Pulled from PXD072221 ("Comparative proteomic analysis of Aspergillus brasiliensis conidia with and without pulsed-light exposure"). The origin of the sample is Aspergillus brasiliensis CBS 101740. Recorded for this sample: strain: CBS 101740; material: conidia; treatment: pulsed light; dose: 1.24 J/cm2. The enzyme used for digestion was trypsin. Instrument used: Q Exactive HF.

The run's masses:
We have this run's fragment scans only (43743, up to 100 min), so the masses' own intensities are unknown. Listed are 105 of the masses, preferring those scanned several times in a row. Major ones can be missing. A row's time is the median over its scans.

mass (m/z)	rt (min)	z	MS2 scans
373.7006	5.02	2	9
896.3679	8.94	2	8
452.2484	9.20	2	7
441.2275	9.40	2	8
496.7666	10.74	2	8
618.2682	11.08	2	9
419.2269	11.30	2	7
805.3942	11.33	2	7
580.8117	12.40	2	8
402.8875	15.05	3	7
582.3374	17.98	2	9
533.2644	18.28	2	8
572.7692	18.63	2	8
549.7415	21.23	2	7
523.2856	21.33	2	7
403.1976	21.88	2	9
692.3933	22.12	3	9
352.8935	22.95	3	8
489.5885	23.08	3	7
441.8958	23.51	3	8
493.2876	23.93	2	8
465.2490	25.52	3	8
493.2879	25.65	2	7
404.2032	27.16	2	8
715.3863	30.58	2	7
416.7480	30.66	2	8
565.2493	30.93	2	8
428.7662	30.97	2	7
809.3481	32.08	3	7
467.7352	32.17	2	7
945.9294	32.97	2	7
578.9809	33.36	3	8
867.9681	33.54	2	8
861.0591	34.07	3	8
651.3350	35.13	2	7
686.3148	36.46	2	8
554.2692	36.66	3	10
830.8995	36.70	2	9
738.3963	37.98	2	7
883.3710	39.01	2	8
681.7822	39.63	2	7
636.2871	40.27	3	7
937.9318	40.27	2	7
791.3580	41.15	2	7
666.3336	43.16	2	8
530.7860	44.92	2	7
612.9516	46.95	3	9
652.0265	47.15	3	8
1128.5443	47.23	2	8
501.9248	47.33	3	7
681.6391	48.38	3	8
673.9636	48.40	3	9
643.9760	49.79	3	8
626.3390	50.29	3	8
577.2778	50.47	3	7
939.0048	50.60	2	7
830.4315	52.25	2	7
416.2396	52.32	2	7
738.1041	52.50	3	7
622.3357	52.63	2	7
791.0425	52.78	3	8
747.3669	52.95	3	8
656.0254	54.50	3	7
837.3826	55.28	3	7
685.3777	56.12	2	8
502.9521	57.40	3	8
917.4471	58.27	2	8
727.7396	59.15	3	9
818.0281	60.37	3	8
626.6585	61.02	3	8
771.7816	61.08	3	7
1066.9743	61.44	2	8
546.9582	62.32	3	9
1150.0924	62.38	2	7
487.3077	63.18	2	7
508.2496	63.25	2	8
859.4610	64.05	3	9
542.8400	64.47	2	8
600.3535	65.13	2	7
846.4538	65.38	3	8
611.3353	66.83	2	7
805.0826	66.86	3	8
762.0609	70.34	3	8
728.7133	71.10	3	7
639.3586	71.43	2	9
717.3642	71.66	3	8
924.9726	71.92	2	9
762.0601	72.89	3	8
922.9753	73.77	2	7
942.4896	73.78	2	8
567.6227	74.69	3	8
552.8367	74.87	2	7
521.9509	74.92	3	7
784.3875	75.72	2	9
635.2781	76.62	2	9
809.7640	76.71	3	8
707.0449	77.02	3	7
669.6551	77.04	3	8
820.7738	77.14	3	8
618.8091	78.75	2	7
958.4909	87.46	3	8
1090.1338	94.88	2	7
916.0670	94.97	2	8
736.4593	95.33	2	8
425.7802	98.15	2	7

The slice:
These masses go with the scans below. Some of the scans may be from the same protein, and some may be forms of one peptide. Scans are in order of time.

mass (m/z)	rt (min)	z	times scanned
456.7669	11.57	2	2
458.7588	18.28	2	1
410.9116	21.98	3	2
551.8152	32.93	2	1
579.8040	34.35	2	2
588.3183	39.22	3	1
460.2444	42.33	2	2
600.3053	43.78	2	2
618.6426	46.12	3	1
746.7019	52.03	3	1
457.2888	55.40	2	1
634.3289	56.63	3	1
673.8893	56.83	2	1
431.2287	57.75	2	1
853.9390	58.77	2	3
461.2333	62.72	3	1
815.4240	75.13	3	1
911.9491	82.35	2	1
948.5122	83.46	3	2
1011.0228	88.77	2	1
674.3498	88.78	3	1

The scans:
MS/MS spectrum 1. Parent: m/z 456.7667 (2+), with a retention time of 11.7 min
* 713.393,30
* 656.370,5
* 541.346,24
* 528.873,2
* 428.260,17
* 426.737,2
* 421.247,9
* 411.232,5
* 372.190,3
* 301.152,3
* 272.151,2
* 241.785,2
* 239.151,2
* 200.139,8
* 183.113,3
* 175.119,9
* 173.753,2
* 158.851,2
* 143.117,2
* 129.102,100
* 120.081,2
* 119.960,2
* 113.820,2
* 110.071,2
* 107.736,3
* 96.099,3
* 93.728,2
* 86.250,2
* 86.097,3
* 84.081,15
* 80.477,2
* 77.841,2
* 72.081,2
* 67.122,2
Labelled peaks: y1 +R = 175.119, y4 +PGV = 428.260, y5 +I = 541.346, y6 +D = 656.370, y7 +G = 713.393, y8²⁺ +K = 421.247, b2 +AK = 200.139, b4 +GD = 372.190, y4-NH3 = 411.232, b2-NH3 = 183.113, b3-H2O = 239.151, int. KGD = 301.152, Imm-V = 72.081, Imm-K-NH3 = 84.081, Imm-L/I = 86.097
Candidate: AKGDIPGVR
Match confidence: high

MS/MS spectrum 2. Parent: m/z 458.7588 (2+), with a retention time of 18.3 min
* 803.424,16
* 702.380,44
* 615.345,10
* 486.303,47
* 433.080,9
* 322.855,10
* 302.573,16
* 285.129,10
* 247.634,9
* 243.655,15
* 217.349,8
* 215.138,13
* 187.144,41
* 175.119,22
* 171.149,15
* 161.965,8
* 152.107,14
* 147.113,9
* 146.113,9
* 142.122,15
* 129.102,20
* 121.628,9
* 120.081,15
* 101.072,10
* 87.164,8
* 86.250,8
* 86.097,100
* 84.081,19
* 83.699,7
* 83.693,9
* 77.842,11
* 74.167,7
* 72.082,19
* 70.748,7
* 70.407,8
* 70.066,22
Labelled peaks: y1 +R = 175.119, y4 +PLT = 486.303, y4²⁺ = 243.655, y5 +E = 615.345, y6 +S = 702.380, y7 +T = 803.424, b2 +LT = 215.138, a2 = 187.144, Imm-P = 70.066, Imm-L/I = 86.097
Candidate: LTSEPLTR
Match confidence: high

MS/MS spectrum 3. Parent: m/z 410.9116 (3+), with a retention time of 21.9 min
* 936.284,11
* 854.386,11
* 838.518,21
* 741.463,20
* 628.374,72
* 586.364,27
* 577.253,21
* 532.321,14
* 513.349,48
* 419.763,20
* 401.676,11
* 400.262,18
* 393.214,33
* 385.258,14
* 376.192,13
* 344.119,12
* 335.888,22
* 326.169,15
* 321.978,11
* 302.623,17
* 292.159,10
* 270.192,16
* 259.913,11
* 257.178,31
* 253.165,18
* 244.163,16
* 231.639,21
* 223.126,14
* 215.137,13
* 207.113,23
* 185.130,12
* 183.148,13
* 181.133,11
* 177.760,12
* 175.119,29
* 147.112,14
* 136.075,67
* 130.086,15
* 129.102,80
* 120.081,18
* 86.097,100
Labelled peaks: y1 +K = 147.112, y2 +P = 244.163, y3 +R = 400.262, y4 +L = 513.349, y4²⁺ = 257.178, y5 +D = 628.374, y6 +L = 741.463, y7 +P = 838.518, y7²⁺ = 419.763, b3 +KYT = 393.214, y1-H2O = 129.102, y1-NH3 = 130.086, b3-NH3 = 376.192, int. LR = 270.192, int. PLD = 326.169, Imm-L/I = 86.097, Imm-Y = 136.075
Candidate: KYTPLDLRPK
Match confidence: high

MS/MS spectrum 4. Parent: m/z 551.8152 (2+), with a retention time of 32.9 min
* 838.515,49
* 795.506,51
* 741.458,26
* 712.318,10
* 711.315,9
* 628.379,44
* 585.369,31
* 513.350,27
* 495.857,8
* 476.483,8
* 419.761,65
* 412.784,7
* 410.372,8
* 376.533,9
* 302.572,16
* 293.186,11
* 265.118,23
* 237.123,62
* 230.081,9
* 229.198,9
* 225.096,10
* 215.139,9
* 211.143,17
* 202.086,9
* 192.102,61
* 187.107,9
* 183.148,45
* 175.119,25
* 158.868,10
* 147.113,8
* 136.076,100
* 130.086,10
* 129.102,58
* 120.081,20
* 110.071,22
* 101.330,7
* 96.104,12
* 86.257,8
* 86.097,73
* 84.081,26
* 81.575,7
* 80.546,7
Against scan 3, this peptide measures about 128.10 Da lighter. Shared peaks include that scan's y1, y4, y5, y6, y7 and y7²⁺. Shifted by that mass: scan 3's b3 to 265.118 (b2 here).
Labelled peaks: y1 +K = 147.113, y4 +LRP = 513.350, y5 +D = 628.379, y6 +L = 741.458, y7 +P = 838.515, y7²⁺ = 419.761, b2 +YT = 265.118, y1-H2O = 129.102, y1-NH3 = 130.086, a2 = 237.123, int. PL-CO = 183.148, int. PL = 211.143, Imm-K-NH3 = 84.081, Imm-L/I = 86.097, Imm-Y = 136.076
Candidate: YTPLDLRPK
Match confidence: high

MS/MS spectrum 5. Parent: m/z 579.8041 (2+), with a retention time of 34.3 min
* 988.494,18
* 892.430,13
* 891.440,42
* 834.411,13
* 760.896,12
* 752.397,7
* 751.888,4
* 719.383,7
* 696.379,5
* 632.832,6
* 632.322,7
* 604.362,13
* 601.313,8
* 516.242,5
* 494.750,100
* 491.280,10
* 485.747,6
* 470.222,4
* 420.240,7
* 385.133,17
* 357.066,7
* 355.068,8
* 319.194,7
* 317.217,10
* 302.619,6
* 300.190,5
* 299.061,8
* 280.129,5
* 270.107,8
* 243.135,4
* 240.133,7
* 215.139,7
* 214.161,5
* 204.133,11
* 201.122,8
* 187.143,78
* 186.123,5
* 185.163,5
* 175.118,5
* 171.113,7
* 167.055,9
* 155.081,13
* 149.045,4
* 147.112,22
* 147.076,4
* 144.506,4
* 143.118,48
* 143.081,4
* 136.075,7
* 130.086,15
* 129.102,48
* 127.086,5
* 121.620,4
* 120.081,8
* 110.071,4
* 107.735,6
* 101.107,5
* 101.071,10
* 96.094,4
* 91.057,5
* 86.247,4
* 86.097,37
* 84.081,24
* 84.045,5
Labelled peaks: y1 +K = 147.112, y3 +TA = 319.194, y4 +T = 420.240, y5 +A = 491.280, y6 +L = 604.362, y7 +D = 719.383, y8 +D = 834.411, y9 +G = 891.440, y10 +P = 988.494, y10²⁺ = 494.750, b2 +GL = 171.113, y1-H2O = 129.102, y1-NH3 = 130.086, y2-NH3 = 201.122, y10-H2O²⁺ = 485.747, a2 = 143.118, int. PG-CO = 127.086, int. PG = 155.081, int. PGD = 270.107, int. PGDD = 385.133, Imm-K-NH3 = 84.081, Imm-L/I = 86.097, Imm-K = 101.107
Candidate: GLPGDDLATTAK
Match confidence: high

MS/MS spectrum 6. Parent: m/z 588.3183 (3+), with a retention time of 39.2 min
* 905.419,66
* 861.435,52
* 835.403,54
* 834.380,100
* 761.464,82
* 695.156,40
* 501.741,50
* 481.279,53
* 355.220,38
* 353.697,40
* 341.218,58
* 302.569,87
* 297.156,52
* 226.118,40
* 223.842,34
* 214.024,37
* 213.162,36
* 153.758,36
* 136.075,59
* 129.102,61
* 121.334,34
Labelled peaks: y8 = 834.380, y9 +A = 905.419, y10²⁺ +P = 501.741, b8 = 761.464, int. GAP = 226.118, int. GAPA = 297.156
Candidate: IGIIHVGAPAGGMNQATR
Match confidence: low

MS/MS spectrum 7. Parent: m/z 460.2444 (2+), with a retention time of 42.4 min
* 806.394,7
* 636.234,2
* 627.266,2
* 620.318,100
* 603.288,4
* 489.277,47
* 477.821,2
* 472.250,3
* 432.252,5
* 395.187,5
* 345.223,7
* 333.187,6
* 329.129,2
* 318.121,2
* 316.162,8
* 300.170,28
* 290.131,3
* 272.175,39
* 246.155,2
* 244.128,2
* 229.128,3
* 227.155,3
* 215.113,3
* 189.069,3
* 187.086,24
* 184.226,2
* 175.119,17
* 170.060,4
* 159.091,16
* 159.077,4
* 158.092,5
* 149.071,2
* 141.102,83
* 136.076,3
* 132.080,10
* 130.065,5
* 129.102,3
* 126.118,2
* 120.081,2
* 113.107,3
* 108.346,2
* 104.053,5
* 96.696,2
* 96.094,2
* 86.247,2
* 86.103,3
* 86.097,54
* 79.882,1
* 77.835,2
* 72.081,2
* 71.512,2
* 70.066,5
Labelled peaks: y1 +R = 175.119, y3 +AV = 345.223, y5 +M[Oxidation]Q = 620.318, y6 +W = 806.394, b2 +IW = 300.170, y1-NH3 = 158.092, y5-NH3 = 603.288, y6-NH3²⁺ = 395.187, a2 = 272.175, Imm-V = 72.081, Imm-L/I = 86.097, Imm-M = 104.053, Imm-W = 159.091
Candidate: IWM[Oxidation]QAVR
Match confidence: fairly high

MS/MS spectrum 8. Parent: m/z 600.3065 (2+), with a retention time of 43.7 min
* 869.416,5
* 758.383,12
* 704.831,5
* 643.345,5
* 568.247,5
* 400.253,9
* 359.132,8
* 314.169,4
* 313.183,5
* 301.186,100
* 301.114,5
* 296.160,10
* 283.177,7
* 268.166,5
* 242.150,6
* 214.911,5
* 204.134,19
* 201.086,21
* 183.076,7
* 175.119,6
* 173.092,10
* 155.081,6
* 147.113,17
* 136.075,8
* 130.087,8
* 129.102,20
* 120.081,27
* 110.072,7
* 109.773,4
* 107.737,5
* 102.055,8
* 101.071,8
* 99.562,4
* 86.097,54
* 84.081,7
Labelled peaks: y1 +K = 147.113, y2 +G = 204.134, y3 +P = 301.186, y4 +V = 400.253, y6 +GW = 643.345, y7 +D = 758.383, b2 +EA = 201.086, b3 +I = 314.169, y1-H2O = 129.102, y1-NH3 = 130.087, y3-H2O = 283.177, y8-NH3 = 869.416, b2-H2O = 183.076, b3-H2O = 296.160, a1 = 102.055, a2 = 173.092, int. PG = 155.081, int. IQ = 242.150, int. QDG = 301.114, int. AIQ = 313.183, int. DGW = 359.132, Imm-K-NH3 = 84.081, Imm-L/I = 86.097, Imm-Q = 101.071
Candidate: EAIQDGWVPGK
Match confidence: high

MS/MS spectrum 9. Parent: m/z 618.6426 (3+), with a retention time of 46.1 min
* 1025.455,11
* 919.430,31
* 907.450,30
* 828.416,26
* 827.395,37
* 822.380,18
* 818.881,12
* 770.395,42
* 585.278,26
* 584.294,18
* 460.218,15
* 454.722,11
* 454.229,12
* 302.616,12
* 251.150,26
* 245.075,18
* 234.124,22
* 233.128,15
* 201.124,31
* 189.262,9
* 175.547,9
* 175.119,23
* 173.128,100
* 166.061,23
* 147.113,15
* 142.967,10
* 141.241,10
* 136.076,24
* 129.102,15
Labelled peaks: y1 +R = 175.119, y7 = 770.395, y8 +H = 907.450, y8²⁺ = 454.229, y10²⁺ +FL = 584.294, y14²⁺ = 827.395, b2 +TV = 201.124, y14-NH3²⁺ = 818.881, a2 = 173.128, int. DE = 245.075, int. LH = 251.150
Candidate: TVELDEFLHGTATQHR
Match confidence: fairly high

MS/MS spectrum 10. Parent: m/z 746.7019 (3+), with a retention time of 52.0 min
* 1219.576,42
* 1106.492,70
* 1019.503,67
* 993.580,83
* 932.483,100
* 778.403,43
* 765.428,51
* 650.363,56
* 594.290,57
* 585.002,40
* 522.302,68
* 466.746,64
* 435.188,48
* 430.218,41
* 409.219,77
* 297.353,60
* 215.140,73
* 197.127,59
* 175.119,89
Labelled peaks: y1 +R = 175.119, y6 = 594.290, y8 +AL = 778.403, y10 +PG = 932.483, y10²⁺ = 466.746, y11 +S = 1019.503, b10 = 1106.492, b11 +L = 1219.576, y9-H2O²⁺ = 409.219, int. LT-H2O = 197.127, int. LT = 215.140
Candidate: KTFDPDTDSVLSPGALTSGSSR
Match confidence: fairly high

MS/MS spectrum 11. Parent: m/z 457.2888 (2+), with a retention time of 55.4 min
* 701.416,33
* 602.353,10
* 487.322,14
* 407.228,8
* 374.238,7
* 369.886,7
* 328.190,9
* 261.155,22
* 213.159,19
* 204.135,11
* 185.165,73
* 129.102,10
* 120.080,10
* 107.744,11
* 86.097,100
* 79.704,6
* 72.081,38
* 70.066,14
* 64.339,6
Labelled peaks: y2 +GK = 204.135, y3 +G = 261.155, y4 +L = 374.238, y5 +L = 487.322, y6 +D = 602.353, y7 +V = 701.416, b2 +VI = 213.159, y1-H2O = 129.102, a2 = 185.165, Imm-V = 72.081, Imm-L/I = 86.097
Candidate: VIVDLLGGK
Match confidence: high

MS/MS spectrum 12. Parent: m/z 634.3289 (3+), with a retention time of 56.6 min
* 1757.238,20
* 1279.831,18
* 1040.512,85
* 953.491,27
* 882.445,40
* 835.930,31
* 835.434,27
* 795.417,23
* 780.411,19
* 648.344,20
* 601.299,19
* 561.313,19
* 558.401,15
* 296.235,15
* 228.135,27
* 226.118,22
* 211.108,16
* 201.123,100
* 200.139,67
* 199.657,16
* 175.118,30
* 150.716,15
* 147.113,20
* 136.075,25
Labelled peaks: -
Candidate: no confident match

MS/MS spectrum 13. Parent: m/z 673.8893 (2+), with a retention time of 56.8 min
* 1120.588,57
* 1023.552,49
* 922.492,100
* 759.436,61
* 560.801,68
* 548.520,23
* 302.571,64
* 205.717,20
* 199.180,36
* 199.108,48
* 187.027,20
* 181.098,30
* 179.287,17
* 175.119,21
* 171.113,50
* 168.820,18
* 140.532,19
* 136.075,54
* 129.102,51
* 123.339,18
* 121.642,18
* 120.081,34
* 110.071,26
Labelled peaks: y1 +R = 175.119, y7 = 759.436, y8 +Y = 922.492, y9 +T = 1023.552, y10 +P = 1120.588, y10²⁺ = 560.801, a2 = 199.180, int. PT-CO = 171.113, int. PT-H2O = 181.098, int. PT = 199.108, Imm-Y = 136.075
Candidate: LLPTYSSSPLLR
Match confidence: fairly high

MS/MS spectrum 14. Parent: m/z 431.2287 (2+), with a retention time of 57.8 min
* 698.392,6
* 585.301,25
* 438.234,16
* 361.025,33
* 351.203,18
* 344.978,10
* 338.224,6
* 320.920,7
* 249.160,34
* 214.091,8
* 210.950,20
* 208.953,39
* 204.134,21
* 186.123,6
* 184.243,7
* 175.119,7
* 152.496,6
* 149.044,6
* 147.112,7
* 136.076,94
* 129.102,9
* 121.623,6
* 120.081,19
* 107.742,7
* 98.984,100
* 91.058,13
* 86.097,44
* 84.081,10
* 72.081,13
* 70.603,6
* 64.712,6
Labelled peaks: y1 +K = 147.112, y2 +G = 204.134, y3 +F = 351.203, y4 +S = 438.234, y5 +F = 585.301, y6 +L = 698.392, y1-H2O = 129.102, y2-H2O = 186.123, a2 = 249.160, Imm-K-NH3 = 84.081, Imm-L/I = 86.097, Imm-F = 120.081, Imm-Y = 136.076
Candidate: YLFSFGK
Match confidence: high

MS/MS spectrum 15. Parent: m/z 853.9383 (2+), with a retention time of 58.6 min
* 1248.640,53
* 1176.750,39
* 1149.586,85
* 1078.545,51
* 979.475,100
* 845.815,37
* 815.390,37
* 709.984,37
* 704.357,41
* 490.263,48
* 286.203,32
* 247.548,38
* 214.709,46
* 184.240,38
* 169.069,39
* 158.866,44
Labelled peaks: y5 = 490.263, y7 +DV = 704.357, y9 +FQ = 979.475, y10 +V = 1078.545, y11 +A = 1149.586, y12 +V = 1248.640, y8-NH3 = 815.390
Candidate: GINSSVAVFQDVTGNAK
Match confidence: fairly high

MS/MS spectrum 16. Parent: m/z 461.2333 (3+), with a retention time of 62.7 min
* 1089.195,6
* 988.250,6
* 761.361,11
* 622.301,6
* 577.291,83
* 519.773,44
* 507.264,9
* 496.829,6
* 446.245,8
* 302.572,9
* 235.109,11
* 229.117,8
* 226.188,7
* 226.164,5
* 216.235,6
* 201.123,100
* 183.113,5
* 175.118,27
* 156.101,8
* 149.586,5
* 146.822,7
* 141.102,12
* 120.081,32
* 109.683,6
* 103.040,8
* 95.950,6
Labelled peaks: y1 +R = 175.118, y4 +NFA = 507.264, y5 +D = 622.301, y7²⁺ +LR = 446.245, y8²⁺ +F = 519.773, y9²⁺ +D = 577.291, b2 +DI = 229.117, y6-NH3 = 761.361, a2 = 201.123, Imm-F = 120.081
Candidate: DIDFLRDNFAR
Match confidence: high

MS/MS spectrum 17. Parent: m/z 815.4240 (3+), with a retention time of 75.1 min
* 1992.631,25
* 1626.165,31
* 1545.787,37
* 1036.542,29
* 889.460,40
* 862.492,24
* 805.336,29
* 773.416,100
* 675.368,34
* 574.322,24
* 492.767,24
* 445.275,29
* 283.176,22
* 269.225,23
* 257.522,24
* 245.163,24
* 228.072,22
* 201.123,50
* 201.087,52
Labelled peaks: y4 = 445.275, y5 +E = 574.322, y6 +T = 675.368, y8 +DV = 889.460, y9 +F = 1036.542, y14²⁺ = 773.416, b2 +EA = 201.087, int. VT = 201.123, int. PGK = 283.176
Candidate: EAIQDGWVPGKNLFDVTEAVQK
Match confidence: fairly high

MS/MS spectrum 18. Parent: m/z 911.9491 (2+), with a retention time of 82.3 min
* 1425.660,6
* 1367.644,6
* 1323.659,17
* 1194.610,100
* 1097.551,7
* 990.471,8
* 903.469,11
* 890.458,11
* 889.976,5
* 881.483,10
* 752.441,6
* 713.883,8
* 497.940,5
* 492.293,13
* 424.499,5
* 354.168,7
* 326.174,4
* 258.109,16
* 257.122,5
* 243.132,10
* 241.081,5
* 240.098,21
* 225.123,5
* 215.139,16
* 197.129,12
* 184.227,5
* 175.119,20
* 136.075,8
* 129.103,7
Labelled peaks: y1 +R = 175.119, y4 +GLF = 492.293, y6 +FL = 752.441, y7 +E = 881.483, y9 +SE = 1097.551, y10 +P = 1194.610, y11 +E = 1323.659, b2 +EI = 243.132, b2-H2O = 225.123, b3-H2O = 354.168, a2 = 215.139, int. EQ-H2O = 240.098, int. EQ = 258.109
Candidate: EIEQEPSEEFLGLFR
Match confidence: high

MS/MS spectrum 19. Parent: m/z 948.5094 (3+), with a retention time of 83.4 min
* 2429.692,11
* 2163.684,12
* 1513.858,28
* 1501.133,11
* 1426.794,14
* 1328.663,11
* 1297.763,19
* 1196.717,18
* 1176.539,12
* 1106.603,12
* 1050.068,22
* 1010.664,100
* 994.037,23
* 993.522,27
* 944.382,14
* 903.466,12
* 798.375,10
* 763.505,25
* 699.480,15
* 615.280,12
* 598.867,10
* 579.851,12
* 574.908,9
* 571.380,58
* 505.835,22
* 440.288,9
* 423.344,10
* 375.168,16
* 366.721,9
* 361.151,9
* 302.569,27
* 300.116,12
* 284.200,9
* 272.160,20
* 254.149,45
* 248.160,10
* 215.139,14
Labelled peaks: y2 +TK = 248.160, y5 +PLI = 571.380, y6 +K = 699.480, y9 +PTL = 1010.664, y9²⁺ = 505.835, y10 +W = 1196.717, y10²⁺ = 598.867, y11 +T = 1297.763, y13 +SE = 1513.858, y18²⁺ = 993.522, y19²⁺ +L = 1050.068, y20²⁺ +L = 1106.603, b3 +GTI = 272.160, b3-H2O = 254.149, b6-NH3 = 615.280, int. TI = 215.139, int. VM[Oxidation]N = 361.151, int. M[Oxidation]NL = 375.168, int. PTLK = 440.288
Candidate: GTIVM[Oxidation]NLLSDAAQSETWPTLKPLITK
Match confidence: fairly high

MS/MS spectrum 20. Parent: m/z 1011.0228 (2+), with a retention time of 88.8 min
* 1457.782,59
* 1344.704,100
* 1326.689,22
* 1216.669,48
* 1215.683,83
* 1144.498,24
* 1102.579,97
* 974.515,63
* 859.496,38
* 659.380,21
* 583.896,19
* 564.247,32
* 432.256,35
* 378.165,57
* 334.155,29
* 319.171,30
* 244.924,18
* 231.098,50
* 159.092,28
Labelled peaks: y3 +SGR = 319.171, y4 +L = 432.256, y6 +NI = 659.380, y8 +TV = 859.496, y9 +D = 974.515, y10 +Q = 1102.579, y11 +L = 1215.683, y12 +E = 1344.704, y13 +L = 1457.782, b2 +TE = 231.098, b3 +F = 378.165, b4 +W = 564.247, y12-H2O = 1326.689, int. FW = 334.155, Imm-W = 159.092
Candidate: TEFWLELQDTVNILSGR
Match confidence: high

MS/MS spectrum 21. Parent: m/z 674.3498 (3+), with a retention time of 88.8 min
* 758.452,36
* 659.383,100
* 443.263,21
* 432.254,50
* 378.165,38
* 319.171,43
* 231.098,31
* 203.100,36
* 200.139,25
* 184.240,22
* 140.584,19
The same neutral mass as scan 20, at another charge and at about the same time. Shared peaks include that scan's b2, b3, y3, y4 and y6.
Labelled peaks: y3 +SGR = 319.171, y4 +L = 432.254, y6 +NI = 659.383, y7 +V = 758.452, b2 +TE = 231.098, b3 +F = 378.165, a2 = 203.100
Candidate: TEFWLELQDTVNILSGR
Match confidence: fairly high

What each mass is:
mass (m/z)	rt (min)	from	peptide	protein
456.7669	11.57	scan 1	AKGDIPGVR	40S ribosomal protein S23 (A0A1L9UR92)
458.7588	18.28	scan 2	LTSEPLTR	Cytochrome P450 (A0A1L9UT29)
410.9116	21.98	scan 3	KYTPLDLRPK	60S ribosomal protein L35 (A0A1L9UQG0)
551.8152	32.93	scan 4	YTPLDLRPK	60S ribosomal protein L35 (A0A1L9UQG0)
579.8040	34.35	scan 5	GLPGDDLATTAK	ATP-dependent 6-phosphofructokinase (A0A1L9U9F6)
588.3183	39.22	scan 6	IGIIHVGAPAGGMNQATR (uncertain)	ATP-dependent 6-phosphofructokinase (A0A1L9U9F6), if the peptide is right
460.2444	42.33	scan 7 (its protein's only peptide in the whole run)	IWM[Oxidation]QAVR	Uncharacterized protein (A0A1L9U8E9) (rests on one peptide)
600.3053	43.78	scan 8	EAIQDGWVPGK	Ketol-acid reductoisomerase, mitochondrial (A0A1L9UCW8)
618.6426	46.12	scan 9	TVELDEFLHGTATQHR	Gelsolin-like domain-containing protein (A0A1L9UKH8)
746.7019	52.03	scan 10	KTFDPDTDSVLSPGALTSGSSR	Peptidase S59 domain-containing protein (A0A1L9UH29)
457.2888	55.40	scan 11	VIVDLLGGK	Gelsolin-like domain-containing protein (A0A1L9UKH8)
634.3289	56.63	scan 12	unlabelled	-
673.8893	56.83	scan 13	LLPTYSSSPLLR	Metal-dependent protein hydrolase (A0A1L9URD7)
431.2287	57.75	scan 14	YLFSFGK	Cytochrome P450 (A0A1L9UT29)
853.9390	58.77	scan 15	GINSSVAVFQDVTGNAK	Ketol-acid reductoisomerase, mitochondrial (A0A1L9UCW8)
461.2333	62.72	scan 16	DIDFLRDNFAR	ATP-dependent 6-phosphofructokinase (A0A1L9U9F6)
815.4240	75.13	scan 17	EAIQDGWVPGKNLFDVTEAVQK	Ketol-acid reductoisomerase, mitochondrial (A0A1L9UCW8)
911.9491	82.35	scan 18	EIEQEPSEEFLGLFR	Gelsolin-like domain-containing protein (A0A1L9UKH8)
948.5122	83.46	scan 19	GTIVM[Oxidation]NLLSDAAQSETWPTLKPLITK	Ketol-acid reductoisomerase, mitochondrial (A0A1L9UCW8)
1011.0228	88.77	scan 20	TEFWLELQDTVNILSGR	ATP-dependent 6-phosphofructokinase (A0A1L9U9F6)
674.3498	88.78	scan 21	TEFWLELQDTVNILSGR	ATP-dependent 6-phosphofructokinase (A0A1L9U9F6)

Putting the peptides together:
- Scans 2 and 14: 2 peptides of Cytochrome P450 (ASPBRDRAFT_119291, A0A1L9UT29). These scans cover residues 239-246 and 436-442 of its 504 residues.
- Scans 3 and 4: 2 peptides of 60S ribosomal protein L35 (ASPBRDRAFT_29073, A0A1L9UQG0). These scans cover residues 98-107 of its 144 residues.
- Scans 5, 16, 20 and 21: 3 peptides of ATP-dependent 6-phosphofructokinase (ASPBRDRAFT_58280, A0A1L9U9F6). These scans cover residues 481-492, 617-627 and 753-769 of its 783 residues. Scan 6 may belong here too.
- Scans 8, 15, 17 and 19: 4 peptides of Ketol-acid reductoisomerase, mitochondrial (ASPBRDRAFT_45871, A0A1L9UCW8). These scans cover residues 121-168 and 217-233 of its 401 residues.
- Scans 9, 11 and 18: 3 peptides of Gelsolin-like domain-containing protein (ASPBRDRAFT_124819, A0A1L9UKH8). These scans cover residues 116-146 and 255-263 of its 388 residues.